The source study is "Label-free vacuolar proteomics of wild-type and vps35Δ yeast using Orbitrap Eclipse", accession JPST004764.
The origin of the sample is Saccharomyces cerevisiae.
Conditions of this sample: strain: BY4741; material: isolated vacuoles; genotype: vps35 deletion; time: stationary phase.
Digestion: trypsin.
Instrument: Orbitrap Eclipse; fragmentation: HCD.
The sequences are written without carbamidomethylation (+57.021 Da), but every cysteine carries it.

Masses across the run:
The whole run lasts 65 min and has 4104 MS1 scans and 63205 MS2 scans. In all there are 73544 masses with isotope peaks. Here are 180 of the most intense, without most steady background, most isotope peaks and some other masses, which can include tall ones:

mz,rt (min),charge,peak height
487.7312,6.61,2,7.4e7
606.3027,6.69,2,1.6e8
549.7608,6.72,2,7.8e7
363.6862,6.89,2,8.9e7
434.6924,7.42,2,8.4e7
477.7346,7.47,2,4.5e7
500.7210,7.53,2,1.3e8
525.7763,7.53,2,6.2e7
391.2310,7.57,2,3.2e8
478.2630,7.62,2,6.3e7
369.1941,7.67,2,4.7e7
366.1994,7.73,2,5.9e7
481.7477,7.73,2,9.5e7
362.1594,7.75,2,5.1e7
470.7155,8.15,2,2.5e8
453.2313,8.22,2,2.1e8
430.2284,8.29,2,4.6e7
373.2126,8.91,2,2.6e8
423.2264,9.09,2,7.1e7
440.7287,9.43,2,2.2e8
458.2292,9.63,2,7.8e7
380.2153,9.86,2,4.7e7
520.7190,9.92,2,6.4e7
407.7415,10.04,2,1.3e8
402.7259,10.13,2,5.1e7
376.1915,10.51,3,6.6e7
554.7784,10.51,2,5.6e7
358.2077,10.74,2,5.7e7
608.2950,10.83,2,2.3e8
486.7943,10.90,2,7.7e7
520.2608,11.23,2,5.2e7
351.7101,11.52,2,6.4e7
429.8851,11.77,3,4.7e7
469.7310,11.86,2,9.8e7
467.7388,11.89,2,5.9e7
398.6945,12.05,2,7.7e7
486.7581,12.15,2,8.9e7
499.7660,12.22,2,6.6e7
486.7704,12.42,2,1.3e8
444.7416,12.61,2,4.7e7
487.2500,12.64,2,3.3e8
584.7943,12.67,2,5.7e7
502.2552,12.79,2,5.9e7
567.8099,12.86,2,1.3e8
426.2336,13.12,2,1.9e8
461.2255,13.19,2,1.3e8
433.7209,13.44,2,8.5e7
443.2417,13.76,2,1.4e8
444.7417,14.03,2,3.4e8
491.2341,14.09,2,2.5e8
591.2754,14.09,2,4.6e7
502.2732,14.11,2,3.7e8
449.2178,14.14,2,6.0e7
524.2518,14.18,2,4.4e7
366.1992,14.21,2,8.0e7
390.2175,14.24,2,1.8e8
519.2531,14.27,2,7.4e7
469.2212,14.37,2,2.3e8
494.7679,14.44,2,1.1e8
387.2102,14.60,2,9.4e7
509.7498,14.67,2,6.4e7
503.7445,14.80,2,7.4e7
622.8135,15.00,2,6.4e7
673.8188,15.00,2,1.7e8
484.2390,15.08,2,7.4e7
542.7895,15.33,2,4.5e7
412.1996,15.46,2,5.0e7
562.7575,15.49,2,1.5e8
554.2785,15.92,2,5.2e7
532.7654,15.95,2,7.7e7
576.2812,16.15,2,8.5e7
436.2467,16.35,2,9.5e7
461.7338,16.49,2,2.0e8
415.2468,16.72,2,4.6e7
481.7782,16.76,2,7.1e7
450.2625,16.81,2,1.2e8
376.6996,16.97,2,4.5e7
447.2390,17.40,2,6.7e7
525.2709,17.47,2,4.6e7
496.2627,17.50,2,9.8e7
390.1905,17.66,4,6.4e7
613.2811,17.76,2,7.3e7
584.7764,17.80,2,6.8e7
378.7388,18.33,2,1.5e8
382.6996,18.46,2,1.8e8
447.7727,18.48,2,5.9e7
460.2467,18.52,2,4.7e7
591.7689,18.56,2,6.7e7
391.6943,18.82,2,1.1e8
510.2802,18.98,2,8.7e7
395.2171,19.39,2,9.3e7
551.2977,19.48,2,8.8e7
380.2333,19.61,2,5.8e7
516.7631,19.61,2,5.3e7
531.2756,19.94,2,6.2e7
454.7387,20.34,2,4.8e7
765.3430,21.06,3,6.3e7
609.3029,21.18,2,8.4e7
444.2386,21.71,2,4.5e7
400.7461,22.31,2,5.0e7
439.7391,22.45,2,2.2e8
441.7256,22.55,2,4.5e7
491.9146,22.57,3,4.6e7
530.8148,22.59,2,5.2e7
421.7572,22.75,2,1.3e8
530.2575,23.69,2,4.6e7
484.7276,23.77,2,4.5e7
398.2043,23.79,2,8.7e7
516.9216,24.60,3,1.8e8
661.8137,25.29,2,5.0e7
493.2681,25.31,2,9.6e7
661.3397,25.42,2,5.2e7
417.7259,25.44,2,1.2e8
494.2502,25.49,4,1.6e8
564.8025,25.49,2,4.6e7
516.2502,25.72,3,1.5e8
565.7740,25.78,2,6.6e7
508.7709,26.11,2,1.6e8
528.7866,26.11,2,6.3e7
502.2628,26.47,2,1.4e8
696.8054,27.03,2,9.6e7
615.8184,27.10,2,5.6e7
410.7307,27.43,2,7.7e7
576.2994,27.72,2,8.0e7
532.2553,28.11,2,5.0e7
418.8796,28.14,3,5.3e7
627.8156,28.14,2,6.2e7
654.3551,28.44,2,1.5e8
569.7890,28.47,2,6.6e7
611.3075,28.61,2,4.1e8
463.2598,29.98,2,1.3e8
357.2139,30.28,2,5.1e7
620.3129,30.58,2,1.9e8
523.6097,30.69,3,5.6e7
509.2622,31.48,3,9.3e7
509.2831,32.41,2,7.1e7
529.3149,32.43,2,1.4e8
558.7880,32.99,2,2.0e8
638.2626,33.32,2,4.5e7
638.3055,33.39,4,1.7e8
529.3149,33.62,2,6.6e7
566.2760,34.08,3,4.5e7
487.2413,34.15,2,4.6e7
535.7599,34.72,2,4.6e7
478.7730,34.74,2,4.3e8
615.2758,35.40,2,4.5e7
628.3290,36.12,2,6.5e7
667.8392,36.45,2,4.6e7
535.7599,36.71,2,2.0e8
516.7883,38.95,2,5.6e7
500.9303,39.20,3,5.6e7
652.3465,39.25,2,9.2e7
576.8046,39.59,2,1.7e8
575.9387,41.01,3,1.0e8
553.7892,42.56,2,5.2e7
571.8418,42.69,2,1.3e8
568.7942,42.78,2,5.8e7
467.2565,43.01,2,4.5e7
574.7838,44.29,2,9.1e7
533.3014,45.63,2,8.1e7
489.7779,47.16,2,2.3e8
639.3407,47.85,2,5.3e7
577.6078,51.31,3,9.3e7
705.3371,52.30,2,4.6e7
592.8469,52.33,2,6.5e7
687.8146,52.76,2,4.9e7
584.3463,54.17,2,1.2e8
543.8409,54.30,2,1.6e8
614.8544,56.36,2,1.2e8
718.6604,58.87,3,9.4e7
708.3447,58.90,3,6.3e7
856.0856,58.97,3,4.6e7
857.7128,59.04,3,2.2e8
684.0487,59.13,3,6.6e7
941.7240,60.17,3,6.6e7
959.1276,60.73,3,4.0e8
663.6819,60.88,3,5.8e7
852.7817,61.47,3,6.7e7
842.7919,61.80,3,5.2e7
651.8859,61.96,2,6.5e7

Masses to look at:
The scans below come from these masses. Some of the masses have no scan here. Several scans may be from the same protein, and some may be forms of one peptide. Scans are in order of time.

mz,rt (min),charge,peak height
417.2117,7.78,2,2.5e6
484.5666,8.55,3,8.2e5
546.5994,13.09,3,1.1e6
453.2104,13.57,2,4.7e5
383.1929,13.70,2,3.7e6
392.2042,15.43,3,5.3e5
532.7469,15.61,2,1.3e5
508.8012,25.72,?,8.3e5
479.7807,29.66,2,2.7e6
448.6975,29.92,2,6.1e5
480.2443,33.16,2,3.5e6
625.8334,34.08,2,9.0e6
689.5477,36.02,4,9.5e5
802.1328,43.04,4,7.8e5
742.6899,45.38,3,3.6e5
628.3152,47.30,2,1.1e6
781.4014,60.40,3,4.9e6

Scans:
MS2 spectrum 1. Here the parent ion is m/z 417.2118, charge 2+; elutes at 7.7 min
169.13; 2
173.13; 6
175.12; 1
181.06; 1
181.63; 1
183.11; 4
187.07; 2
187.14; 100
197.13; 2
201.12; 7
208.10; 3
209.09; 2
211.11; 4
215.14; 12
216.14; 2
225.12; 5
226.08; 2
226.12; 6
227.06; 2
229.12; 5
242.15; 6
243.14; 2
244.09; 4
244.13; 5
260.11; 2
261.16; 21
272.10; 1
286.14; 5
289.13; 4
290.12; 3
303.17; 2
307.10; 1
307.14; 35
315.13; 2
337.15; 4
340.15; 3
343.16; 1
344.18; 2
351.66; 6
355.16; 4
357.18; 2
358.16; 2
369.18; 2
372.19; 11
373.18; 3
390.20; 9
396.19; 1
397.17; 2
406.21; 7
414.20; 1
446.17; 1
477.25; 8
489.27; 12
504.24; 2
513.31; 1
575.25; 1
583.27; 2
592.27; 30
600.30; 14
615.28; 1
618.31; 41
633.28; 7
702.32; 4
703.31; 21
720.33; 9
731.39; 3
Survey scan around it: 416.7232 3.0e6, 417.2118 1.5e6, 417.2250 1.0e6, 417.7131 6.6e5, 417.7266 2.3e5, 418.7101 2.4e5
Best match: LQDAVCK (99%)
From: Long-chain-fatty-acid--CoA ligase 4 (FAA4, P47912)
Identified fragments: y2 at 307.14, y3 at 406.21, y4 at 477.25, y5 at 592.27, y6 at 720.33, b2 at 242.15, b3 at 357.18, y2-H2O at 289.13, y2-NH3 at 290.12, y5-NH3 at 575.25, y6-H2O at 702.32, y6-NH3 at 703.31, y6-H2O 2+ at 351.66, b2-NH3 at 225.12, b3-NH3 at 340.15, internal-DAV at 286.14, internal-QDA at 315.13, internal-QDAV at 414.20, internal-DAVC at 446.17

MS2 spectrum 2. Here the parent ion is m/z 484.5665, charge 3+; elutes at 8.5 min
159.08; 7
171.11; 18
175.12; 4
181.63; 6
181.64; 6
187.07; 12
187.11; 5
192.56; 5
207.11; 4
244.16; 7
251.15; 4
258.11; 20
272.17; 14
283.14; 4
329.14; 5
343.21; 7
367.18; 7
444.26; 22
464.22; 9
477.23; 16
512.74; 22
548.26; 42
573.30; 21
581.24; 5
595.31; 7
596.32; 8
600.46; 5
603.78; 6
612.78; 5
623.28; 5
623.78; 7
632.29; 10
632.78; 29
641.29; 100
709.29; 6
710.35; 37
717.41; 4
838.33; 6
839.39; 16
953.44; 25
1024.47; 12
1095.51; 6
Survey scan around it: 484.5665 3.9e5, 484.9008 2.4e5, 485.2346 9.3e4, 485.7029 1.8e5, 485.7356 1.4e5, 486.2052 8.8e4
Best match: AVGEAANEHETAPR (99%)
From: Long-chain-fatty-acid--CoA ligase 4 (FAA4, P47912)
Identified fragments: y1 at 175.12, y2 at 272.17, y3 at 343.21, y4 at 444.26, y5 at 573.30, y6 at 710.35, y7 at 839.39, y8 at 953.44, y8 2+ at 477.23, y9 at 1024.47, y9 2+ at 512.74, y10 at 1095.51, y10 2+ at 548.26, y11 2+ at 612.78, y12 2+ at 641.29, b2 at 171.11, y11-H2O 2+ at 603.78, y12-H2O 2+ at 632.29, y12-NH3 2+ at 632.78, internal-GE-CO at 159.08, internal-GE at 187.07, internal-GEA at 258.11, internal-GEAA at 329.14

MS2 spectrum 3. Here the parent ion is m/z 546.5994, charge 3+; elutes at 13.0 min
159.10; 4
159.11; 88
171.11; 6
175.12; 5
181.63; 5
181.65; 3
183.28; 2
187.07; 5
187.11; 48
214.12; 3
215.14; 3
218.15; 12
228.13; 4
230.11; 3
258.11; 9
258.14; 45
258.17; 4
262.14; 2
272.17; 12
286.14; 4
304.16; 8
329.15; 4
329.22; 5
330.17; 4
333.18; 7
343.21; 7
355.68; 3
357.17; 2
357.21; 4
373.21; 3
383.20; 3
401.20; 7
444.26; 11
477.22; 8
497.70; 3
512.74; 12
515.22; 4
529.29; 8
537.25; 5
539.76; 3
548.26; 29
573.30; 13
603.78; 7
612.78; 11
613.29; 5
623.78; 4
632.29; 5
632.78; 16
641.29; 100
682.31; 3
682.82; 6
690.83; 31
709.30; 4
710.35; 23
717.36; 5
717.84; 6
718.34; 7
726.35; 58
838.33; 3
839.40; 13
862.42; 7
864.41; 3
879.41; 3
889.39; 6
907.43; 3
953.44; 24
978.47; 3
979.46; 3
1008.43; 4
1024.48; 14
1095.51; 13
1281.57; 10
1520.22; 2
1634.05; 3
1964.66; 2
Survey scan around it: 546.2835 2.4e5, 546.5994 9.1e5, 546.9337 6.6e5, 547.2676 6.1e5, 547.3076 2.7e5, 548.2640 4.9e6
Compared with scan 2, the neutral mass is about 186.10 Da heavier. Shared peaks include that scan's y8, y8 2+, y9, y9 2+, y10, y10 2+, y11 2+ and y12 2+. Moved by the same mass: scan 2's b2 to 357.21 (b4 here).
Best match: SVAVGEAANEHETAPR (99%)
From: Long-chain-fatty-acid--CoA ligase 4 (FAA4, P47912)
Identified fragments: y1 at 175.12, y2 at 272.17, y3 at 343.21, y4 at 444.26, y5 at 573.30, y6 at 710.35, y6 2+ at 355.68, y7 at 839.40, y8 at 953.44, y8 2+ at 477.22, y9 at 1024.48, y9 2+ at 512.74, y10 at 1095.51, y10 2+ at 548.26, y11 2+ at 612.78, y12 at 1281.57, y12 2+ at 641.29, y13 2+ at 690.83, y14 2+ at 726.35, b2 at 187.11, b3 at 258.14, b4 at 357.21, y4-NH3 2+ at 214.12, y11-H2O 2+ at 603.78, y12-H2O 2+ at 632.29, y12-NH3 2+ at 632.78, y13-NH3 2+ at 682.31, y14-NH3 2+ at 717.84, a2 at 159.11, a4 at 329.22, internal-VA at 171.11, internal-GE at 187.07, internal-AVG at 228.13, internal-GEA at 258.11, internal-VGE at 286.14, internal-GEAA at 329.15, y13-NH3 2+ isotope at 682.82, y14-NH3 2+ isotope at 718.34

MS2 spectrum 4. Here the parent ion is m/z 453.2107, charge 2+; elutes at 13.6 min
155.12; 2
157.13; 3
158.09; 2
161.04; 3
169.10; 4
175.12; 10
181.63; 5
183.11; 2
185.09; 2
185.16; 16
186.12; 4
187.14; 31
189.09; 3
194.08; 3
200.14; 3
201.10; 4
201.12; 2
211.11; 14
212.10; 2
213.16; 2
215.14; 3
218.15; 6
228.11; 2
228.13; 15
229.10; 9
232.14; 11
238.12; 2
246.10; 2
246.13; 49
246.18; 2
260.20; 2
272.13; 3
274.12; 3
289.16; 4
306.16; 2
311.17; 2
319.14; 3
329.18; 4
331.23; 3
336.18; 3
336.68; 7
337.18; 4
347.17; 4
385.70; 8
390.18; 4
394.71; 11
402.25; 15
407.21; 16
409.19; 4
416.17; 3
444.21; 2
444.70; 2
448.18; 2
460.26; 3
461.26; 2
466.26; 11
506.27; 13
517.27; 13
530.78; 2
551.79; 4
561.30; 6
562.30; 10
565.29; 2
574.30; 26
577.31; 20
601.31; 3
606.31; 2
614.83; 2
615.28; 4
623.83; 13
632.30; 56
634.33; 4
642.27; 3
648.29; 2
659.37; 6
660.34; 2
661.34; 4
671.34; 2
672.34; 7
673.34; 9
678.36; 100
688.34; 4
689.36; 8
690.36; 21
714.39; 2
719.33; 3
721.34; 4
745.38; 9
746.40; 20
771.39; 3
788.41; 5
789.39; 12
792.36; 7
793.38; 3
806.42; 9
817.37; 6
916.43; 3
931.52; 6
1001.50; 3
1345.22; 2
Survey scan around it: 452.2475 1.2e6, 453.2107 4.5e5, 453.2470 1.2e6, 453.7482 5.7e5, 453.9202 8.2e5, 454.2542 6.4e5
Best match: CIDDINR (99%)
From: DASH complex subunit SPC34 (SPC34, P36131)
Identified fragments: y1 at 175.12, y2 at 289.16, y3 at 402.25, y4 at 517.27, y5 at 632.30, y6 at 745.38, b2 at 274.12, y1-NH3 at 158.09, y2-NH3 at 272.13, y5-NH3 at 615.28, a2 at 246.13, parent-H2O 2+ at 444.21
Probably co-isolated: VQTAVTMR [z=2] - b2 at 228.13, y2 at 306.16, b3 at 329.18, y3 at 407.21, y4 at 506.27, y5 at 577.31, y6 at 678.36, y7 at 806.42

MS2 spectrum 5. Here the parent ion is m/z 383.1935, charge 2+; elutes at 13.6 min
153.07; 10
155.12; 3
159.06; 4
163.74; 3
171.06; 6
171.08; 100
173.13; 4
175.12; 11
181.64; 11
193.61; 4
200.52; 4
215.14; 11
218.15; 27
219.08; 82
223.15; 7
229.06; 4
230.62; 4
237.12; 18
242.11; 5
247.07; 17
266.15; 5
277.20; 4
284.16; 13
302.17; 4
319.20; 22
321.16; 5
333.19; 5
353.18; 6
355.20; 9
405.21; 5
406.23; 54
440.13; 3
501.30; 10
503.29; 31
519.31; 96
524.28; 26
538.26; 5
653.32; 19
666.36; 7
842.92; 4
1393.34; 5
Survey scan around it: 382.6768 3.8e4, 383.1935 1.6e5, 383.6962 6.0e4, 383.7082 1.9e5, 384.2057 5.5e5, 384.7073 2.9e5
Best match: DMLSTAK (95%)
From: Long-chain-fatty-acid--CoA ligase 4 (FAA4, P47912)
Identified fragments: y2 at 218.15, y3 at 319.20, y4 at 406.23, y5 at 519.31, b2 at 247.07, y3-NH3 at 302.17, y5-H2O at 501.30, b2-H2O at 229.06, a2 at 219.08

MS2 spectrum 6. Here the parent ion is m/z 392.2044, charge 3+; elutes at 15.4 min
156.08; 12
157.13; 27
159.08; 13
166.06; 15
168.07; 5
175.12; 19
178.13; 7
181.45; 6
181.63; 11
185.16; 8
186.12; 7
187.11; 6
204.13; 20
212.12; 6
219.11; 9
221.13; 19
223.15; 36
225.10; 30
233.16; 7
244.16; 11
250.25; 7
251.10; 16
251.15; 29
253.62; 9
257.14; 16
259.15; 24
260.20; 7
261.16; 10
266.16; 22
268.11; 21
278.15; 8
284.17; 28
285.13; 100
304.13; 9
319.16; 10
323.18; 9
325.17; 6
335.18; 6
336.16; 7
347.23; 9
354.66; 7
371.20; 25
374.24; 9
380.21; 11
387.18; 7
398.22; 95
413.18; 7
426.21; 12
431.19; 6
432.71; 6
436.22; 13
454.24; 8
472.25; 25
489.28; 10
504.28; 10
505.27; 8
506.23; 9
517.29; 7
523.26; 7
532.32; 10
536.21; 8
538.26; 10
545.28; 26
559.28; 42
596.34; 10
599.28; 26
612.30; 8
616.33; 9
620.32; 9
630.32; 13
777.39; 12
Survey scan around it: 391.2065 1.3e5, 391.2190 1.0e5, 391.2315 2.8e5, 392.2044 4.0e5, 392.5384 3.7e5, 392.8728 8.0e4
Best match: FHIFASTSHK (99%)
From: Long-chain-fatty-acid--CoA ligase 4 (FAA4, P47912) (or a close relative)
Identified fragments: y2 at 284.17, y3 at 371.20, y4 at 472.25, y5 at 559.28, y6 at 630.32, y7 at 777.39, b2 at 285.13, b3 at 398.22, b4 at 545.28, y2-H2O at 266.16, y4-H2O at 454.24, y6-H2O at 612.30, b3-H2O at 380.21, a2 at 257.14, a4 at 517.29, internal-STSH at 413.18

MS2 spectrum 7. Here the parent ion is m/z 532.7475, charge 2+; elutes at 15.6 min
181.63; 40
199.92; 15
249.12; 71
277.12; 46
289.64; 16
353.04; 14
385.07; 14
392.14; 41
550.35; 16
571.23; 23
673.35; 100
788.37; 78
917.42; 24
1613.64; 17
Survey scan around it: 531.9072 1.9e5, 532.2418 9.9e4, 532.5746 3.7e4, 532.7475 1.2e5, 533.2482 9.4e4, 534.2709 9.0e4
Best match: FEDPESAAAK (85%)
From: Protein KRI1 (KRI1, P42846)
Identified fragments: y7 at 673.35, y8 at 788.37, y9 at 917.42, b2 at 277.12, b3 at 392.14, a2 at 249.12

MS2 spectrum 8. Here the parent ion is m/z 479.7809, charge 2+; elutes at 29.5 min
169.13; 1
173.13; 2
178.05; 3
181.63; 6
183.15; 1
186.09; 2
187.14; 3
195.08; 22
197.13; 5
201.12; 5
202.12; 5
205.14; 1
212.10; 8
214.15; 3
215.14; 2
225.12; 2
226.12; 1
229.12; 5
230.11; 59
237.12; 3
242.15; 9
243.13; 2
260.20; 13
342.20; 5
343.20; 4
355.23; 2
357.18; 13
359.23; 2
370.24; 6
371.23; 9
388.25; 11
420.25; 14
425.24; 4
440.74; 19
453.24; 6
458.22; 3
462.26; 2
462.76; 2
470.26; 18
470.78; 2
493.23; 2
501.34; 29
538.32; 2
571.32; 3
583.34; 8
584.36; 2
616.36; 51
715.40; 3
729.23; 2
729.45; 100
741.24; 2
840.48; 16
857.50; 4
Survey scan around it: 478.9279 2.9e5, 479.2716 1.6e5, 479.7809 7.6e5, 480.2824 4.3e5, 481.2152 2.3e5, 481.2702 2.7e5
Best match: TQIDIQLK (90%)
Identified fragments: y2 at 260.20, y3 at 388.25, y4 at 501.34, y5 at 616.36, y6 at 729.45, b2 at 230.11, b3 at 343.20, b4 at 458.22, y3-H2O at 370.24, y3-NH3 at 371.23, y7-NH3 at 840.48, y7-H2O 2+ at 420.25, b2-H2O at 212.10, a2 at 202.12, parent-H2O 2+ at 470.78, internal-ID-CO at 201.12, internal-QI-CO at 214.15, internal-ID at 229.12, internal-QI at 242.15, internal-IDI at 342.20, internal-IQL at 355.23, internal-QID at 357.18, internal-QIDI at 470.26

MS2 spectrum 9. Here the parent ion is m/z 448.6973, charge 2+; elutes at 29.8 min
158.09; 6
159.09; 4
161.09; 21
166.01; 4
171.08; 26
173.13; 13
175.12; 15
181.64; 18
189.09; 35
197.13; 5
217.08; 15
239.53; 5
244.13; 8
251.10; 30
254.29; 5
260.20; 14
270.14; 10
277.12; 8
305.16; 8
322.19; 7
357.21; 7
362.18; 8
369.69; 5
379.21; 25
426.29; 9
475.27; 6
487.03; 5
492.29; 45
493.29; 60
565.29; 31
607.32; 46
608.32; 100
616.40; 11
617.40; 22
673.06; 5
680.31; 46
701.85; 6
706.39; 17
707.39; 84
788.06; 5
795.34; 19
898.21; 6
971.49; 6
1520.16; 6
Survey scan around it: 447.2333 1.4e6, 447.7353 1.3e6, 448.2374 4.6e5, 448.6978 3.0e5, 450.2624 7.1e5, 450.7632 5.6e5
Best match: TDDGWFR (95%)
From: Long-chain-fatty-acid--CoA ligase 4 (FAA4, P47912)
Identified fragments: y1 at 175.12, y2 at 322.19, y4 at 565.29, y5 at 680.31, y6 at 795.34, b2 at 217.08, y1-NH3 at 158.09, y2-NH3 at 305.16, a2 at 189.09, imm. W at 159.09

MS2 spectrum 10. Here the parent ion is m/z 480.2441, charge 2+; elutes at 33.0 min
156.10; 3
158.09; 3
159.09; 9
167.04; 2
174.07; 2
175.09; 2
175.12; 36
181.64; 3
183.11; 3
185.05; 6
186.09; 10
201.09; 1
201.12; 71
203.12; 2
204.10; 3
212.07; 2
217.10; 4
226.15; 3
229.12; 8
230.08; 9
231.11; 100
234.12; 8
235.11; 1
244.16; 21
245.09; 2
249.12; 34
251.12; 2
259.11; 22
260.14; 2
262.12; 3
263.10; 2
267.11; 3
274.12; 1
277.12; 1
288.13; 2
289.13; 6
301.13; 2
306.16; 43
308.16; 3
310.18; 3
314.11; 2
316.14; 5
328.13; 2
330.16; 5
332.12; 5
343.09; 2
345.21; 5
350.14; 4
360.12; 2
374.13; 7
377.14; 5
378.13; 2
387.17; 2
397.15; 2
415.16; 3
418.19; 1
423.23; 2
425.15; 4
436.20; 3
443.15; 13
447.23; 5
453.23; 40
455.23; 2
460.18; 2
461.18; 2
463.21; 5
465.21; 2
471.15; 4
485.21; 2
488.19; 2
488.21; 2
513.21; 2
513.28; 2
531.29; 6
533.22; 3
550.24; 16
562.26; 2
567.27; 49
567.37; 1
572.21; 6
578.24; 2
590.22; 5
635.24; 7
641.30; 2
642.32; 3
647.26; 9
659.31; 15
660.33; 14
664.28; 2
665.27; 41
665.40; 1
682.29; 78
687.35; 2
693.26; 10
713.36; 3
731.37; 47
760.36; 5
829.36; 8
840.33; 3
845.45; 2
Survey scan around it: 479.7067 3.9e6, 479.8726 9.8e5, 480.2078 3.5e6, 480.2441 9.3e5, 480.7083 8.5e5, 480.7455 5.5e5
Best match: DIAEWTPK (75%)
From: Long-chain-fatty-acid--CoA ligase 4 (FAA4, P47912), if the peptide is right
Identified fragments: y2 at 244.16, y3 at 345.21, y4 at 531.29, y6 at 731.37, b2 at 229.12, y2-H2O at 226.15, y4-H2O at 513.28, y5-H2O at 642.32, y6-H2O at 713.36, a2 at 201.12, internal-AEW at 387.17, internal-AEWT at 488.21, imm. W at 159.09

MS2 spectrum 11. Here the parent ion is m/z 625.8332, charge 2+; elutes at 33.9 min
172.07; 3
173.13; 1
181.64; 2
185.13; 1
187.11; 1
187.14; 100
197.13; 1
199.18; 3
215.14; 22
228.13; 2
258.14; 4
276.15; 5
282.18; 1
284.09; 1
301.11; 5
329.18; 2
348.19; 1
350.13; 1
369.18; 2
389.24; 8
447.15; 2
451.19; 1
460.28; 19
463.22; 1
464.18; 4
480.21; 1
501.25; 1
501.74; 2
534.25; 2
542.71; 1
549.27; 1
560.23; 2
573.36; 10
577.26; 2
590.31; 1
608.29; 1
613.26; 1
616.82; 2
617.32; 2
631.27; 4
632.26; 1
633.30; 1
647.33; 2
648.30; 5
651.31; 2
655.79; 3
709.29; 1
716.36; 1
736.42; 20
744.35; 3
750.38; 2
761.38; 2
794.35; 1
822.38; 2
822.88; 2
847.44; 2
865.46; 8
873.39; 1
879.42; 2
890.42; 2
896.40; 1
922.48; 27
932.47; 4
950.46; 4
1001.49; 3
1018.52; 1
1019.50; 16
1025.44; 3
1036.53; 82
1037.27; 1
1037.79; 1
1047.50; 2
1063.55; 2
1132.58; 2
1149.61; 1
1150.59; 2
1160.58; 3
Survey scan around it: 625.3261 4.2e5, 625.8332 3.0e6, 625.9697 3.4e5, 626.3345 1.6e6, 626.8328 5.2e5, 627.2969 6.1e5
Best match: TLNGEYIALEK (99%)
From: Long-chain-fatty-acid--CoA ligase 4 (FAA4, P47912) (or a close relative)
Identified fragments: y2 at 276.15, y3 at 389.24, y4 at 460.28, y5 at 573.36, y6 at 736.42, y7 at 865.46, y8 at 922.48, y9 at 1036.53, y10 at 1149.61, b2 at 215.14, b3 at 329.18, y2-H2O at 258.14, y9-H2O at 1018.52, y9-NH3 at 1019.50, y10-NH3 at 1132.58, b2-H2O at 197.13, b4-NH3 at 369.18, a2 at 187.14, parent-H2O 2+ at 616.82, parent-NH3 2+ at 617.32, internal-NG at 172.07, internal-IA at 185.13, internal-LN at 228.13, internal-NGE at 301.11, internal-YIA at 348.19, internal-GEY at 350.13, internal-GEYI at 463.22, internal-NGEY at 464.18

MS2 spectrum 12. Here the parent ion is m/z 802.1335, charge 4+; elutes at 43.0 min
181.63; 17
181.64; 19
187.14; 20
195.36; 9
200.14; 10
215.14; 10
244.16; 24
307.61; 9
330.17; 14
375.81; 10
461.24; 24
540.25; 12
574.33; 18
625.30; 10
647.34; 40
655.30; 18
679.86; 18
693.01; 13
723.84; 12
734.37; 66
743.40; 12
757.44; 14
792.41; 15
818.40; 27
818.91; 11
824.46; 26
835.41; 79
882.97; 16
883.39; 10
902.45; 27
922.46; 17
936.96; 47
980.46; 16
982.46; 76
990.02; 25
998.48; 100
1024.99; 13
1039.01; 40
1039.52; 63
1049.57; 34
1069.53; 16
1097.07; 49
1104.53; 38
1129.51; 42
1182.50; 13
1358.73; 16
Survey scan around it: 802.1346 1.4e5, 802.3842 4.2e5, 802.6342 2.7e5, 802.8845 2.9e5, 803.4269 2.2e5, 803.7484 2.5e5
Best match: AKDEVELHFPKPEDPACIMYTSGSTGTPK (90%)
From: Long-chain-fatty-acid--CoA ligase 4 (FAA4, P47912)
Identified fragments: y2 at 244.16, y7 at 647.34, y8 at 734.37, y9 at 835.41, y10 at 998.48, y11 at 1129.51, b2 at 200.14, b8 at 922.46, b9 at 1069.53, b14 2+ at 818.40, b16 2+ at 902.45, b17 2+ at 982.46, b17 3+ at 655.30, b18 2+ at 1039.01, b18 3+ at 693.01, b19 2+ at 1104.53, y10-H2O at 980.46, b18 2+ isotope at 1039.52

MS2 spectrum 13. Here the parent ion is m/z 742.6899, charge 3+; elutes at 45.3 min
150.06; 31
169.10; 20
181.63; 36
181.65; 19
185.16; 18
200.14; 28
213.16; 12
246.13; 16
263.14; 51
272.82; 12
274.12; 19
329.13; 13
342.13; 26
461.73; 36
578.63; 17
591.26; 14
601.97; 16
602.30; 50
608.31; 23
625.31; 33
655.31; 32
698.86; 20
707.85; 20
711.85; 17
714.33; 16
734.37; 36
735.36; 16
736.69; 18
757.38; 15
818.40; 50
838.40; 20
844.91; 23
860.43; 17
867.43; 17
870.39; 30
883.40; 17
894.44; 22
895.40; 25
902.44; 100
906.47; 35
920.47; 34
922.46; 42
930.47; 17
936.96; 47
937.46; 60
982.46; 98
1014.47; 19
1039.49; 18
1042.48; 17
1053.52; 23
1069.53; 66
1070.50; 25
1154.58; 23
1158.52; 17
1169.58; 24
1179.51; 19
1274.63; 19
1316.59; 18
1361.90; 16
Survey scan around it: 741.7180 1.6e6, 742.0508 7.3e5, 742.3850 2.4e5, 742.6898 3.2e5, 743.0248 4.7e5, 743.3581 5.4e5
Against scan 12, the neutral mass is about 979.46 Da lighter. The peaks in common include that scan's b2, b8, b9, b14 2+, b16 2+ and b17 2+. Shifted by that mass: that scan's y11 to 150.06 (y1 here).
Best match: AKDEVELHFPKPEDPACIM (90%)
From: Long-chain-fatty-acid--CoA ligase 4 (FAA4, P47912)
Identified fragments: y1 at 150.06, y2 at 263.14, y5 at 591.26, b2 at 200.14, b8 at 922.46, b8 2+ at 461.73, b9 at 1069.53, b14 2+ at 818.40, b16 2+ at 902.44, b17 2+ at 982.46, y9-H2O at 1042.48, parent-H2O 3+ at 736.69, internal-PAC at 329.13, internal-PED at 342.13

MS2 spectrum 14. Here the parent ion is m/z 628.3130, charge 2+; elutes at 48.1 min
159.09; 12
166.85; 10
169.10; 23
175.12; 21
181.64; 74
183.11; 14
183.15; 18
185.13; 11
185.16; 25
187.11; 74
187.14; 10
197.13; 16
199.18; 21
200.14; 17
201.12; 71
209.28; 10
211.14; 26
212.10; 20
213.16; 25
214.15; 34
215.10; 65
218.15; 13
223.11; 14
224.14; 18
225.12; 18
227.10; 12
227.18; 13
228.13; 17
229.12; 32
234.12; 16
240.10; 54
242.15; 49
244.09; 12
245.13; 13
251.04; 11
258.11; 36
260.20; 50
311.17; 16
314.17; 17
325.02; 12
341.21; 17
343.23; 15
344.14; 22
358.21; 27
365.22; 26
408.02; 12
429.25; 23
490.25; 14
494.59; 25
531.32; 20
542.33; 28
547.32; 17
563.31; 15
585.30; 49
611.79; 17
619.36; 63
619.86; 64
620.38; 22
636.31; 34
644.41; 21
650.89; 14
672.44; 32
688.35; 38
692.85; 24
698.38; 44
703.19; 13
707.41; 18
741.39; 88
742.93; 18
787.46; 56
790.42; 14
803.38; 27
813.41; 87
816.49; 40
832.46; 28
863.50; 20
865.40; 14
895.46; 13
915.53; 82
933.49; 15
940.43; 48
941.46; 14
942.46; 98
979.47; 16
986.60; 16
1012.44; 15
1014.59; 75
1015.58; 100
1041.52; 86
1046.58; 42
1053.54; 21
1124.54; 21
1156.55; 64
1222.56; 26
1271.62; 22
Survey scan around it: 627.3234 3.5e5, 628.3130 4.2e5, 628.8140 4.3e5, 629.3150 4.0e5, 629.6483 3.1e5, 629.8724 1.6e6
Best match: VDVEDLGYFAK (99%)
From: Long-chain-fatty-acid--CoA ligase 4 (FAA4, P47912)
Identified fragments: y2 at 218.15, y3 at 365.22, y5 at 585.30, y6 at 698.38, y7 at 813.41, y8 at 942.46, y9 at 1041.52, y10 at 1156.55, b2 at 215.10, b3 at 314.17, y2-H2O at 200.14, y2-NH3 at 201.12, a2 at 187.11, internal-DVE at 344.14

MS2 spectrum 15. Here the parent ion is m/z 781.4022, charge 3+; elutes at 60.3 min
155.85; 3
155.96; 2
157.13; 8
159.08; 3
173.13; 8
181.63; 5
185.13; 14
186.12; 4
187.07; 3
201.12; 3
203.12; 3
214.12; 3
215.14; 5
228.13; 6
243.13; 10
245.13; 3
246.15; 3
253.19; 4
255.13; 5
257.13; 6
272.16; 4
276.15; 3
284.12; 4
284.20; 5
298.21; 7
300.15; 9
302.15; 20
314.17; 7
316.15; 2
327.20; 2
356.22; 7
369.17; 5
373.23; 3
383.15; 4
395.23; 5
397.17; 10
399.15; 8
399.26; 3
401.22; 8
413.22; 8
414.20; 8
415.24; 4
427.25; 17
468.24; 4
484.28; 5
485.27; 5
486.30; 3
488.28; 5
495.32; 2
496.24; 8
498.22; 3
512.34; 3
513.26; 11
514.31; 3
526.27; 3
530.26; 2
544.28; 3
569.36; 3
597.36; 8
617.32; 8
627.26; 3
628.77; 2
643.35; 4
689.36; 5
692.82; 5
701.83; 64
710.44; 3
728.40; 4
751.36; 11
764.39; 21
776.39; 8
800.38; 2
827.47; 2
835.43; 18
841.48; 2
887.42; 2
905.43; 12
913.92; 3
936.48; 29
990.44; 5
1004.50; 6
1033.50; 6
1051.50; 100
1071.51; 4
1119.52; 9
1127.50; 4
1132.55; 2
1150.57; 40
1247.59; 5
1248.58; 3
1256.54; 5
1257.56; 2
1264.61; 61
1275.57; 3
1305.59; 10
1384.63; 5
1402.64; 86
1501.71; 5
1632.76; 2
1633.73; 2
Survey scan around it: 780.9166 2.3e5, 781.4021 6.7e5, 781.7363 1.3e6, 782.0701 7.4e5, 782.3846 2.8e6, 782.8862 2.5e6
Best match: LAIELGIMVPGEDVESYIHEK (99%)
From: Long-chain-fatty-acid--CoA ligase 4 (FAA4, P47912)
Identified fragments: y2 at 276.15, y3 at 413.22, y5 at 689.36, y6 at 776.39, y7 at 905.43, y8 at 1004.50, y9 at 1119.52, y10 at 1248.58, y11 at 1305.59, y12 at 1402.64, y12 2+ at 701.83, y13 at 1501.71, y13 2+ at 751.36, y14 at 1632.76, b2 at 185.13, b3 at 298.21, b4 at 427.25, b6 at 597.36, b7 at 710.44, b8 at 841.48, y7-H2O at 887.42, y12-H2O at 1384.63, y12-H2O 2+ at 692.82, a2 at 157.13, a4 at 399.26, a6 at 569.36, internal-PGE at 284.12, internal-LGI at 284.20, internal-ELG at 300.15, internal-GIM at 302.15, internal-AIE at 314.17, internal-VES at 316.15, internal-IEL at 356.22, internal-PGED at 399.15, internal-GIMV at 401.22, internal-LGIM at 415.24, internal-PGEDV at 498.22, internal-PGEDVE at 627.26

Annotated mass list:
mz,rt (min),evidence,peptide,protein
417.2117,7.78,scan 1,LQDAVCK,FAA4
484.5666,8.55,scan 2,AVGEAANEHETAPR,FAA4
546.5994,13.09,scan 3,SVAVGEAANEHETAPR,FAA4
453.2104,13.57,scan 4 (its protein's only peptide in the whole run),CIDDINR,SPC34 (rests on one peptide)
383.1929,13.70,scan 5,DMLSTAK,FAA4
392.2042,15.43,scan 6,FHIFASTSHK,FAA4 (or a close relative)
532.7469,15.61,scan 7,FEDPESAAAK,KRI1
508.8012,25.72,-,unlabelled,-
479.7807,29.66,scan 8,TQIDIQLK,-
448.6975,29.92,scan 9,TDDGWFR,FAA4
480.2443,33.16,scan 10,DIAEWTPK (uncertain),"FAA4, if the peptide is right"
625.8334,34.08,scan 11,TLNGEYIALEK,FAA4 (or a close relative)
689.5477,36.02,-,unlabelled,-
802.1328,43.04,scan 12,AKDEVELHFPKPEDPACIMYTSGSTGTPK,FAA4
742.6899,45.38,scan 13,AKDEVELHFPKPEDPACIM,FAA4
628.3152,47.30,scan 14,VDVEDLGYFAK,FAA4
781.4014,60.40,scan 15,LAIELGIMVPGEDVESYIHEK,FAA4

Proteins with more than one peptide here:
- Scans 1, 2, 3, 5, 6, 9, 11, 12, 13, 14 and 15: 11 peptides of Long-chain-fatty-acid--CoA ligase 4 (FAA4, P47912). These scans cover residues 6-21, 129-138, 250-278, 486-496, 525-531, 556-566, 605-625 and 627-640 of its 694 residues. 2 of the peptides could also come from a close relative. Scan 10 may belong here too.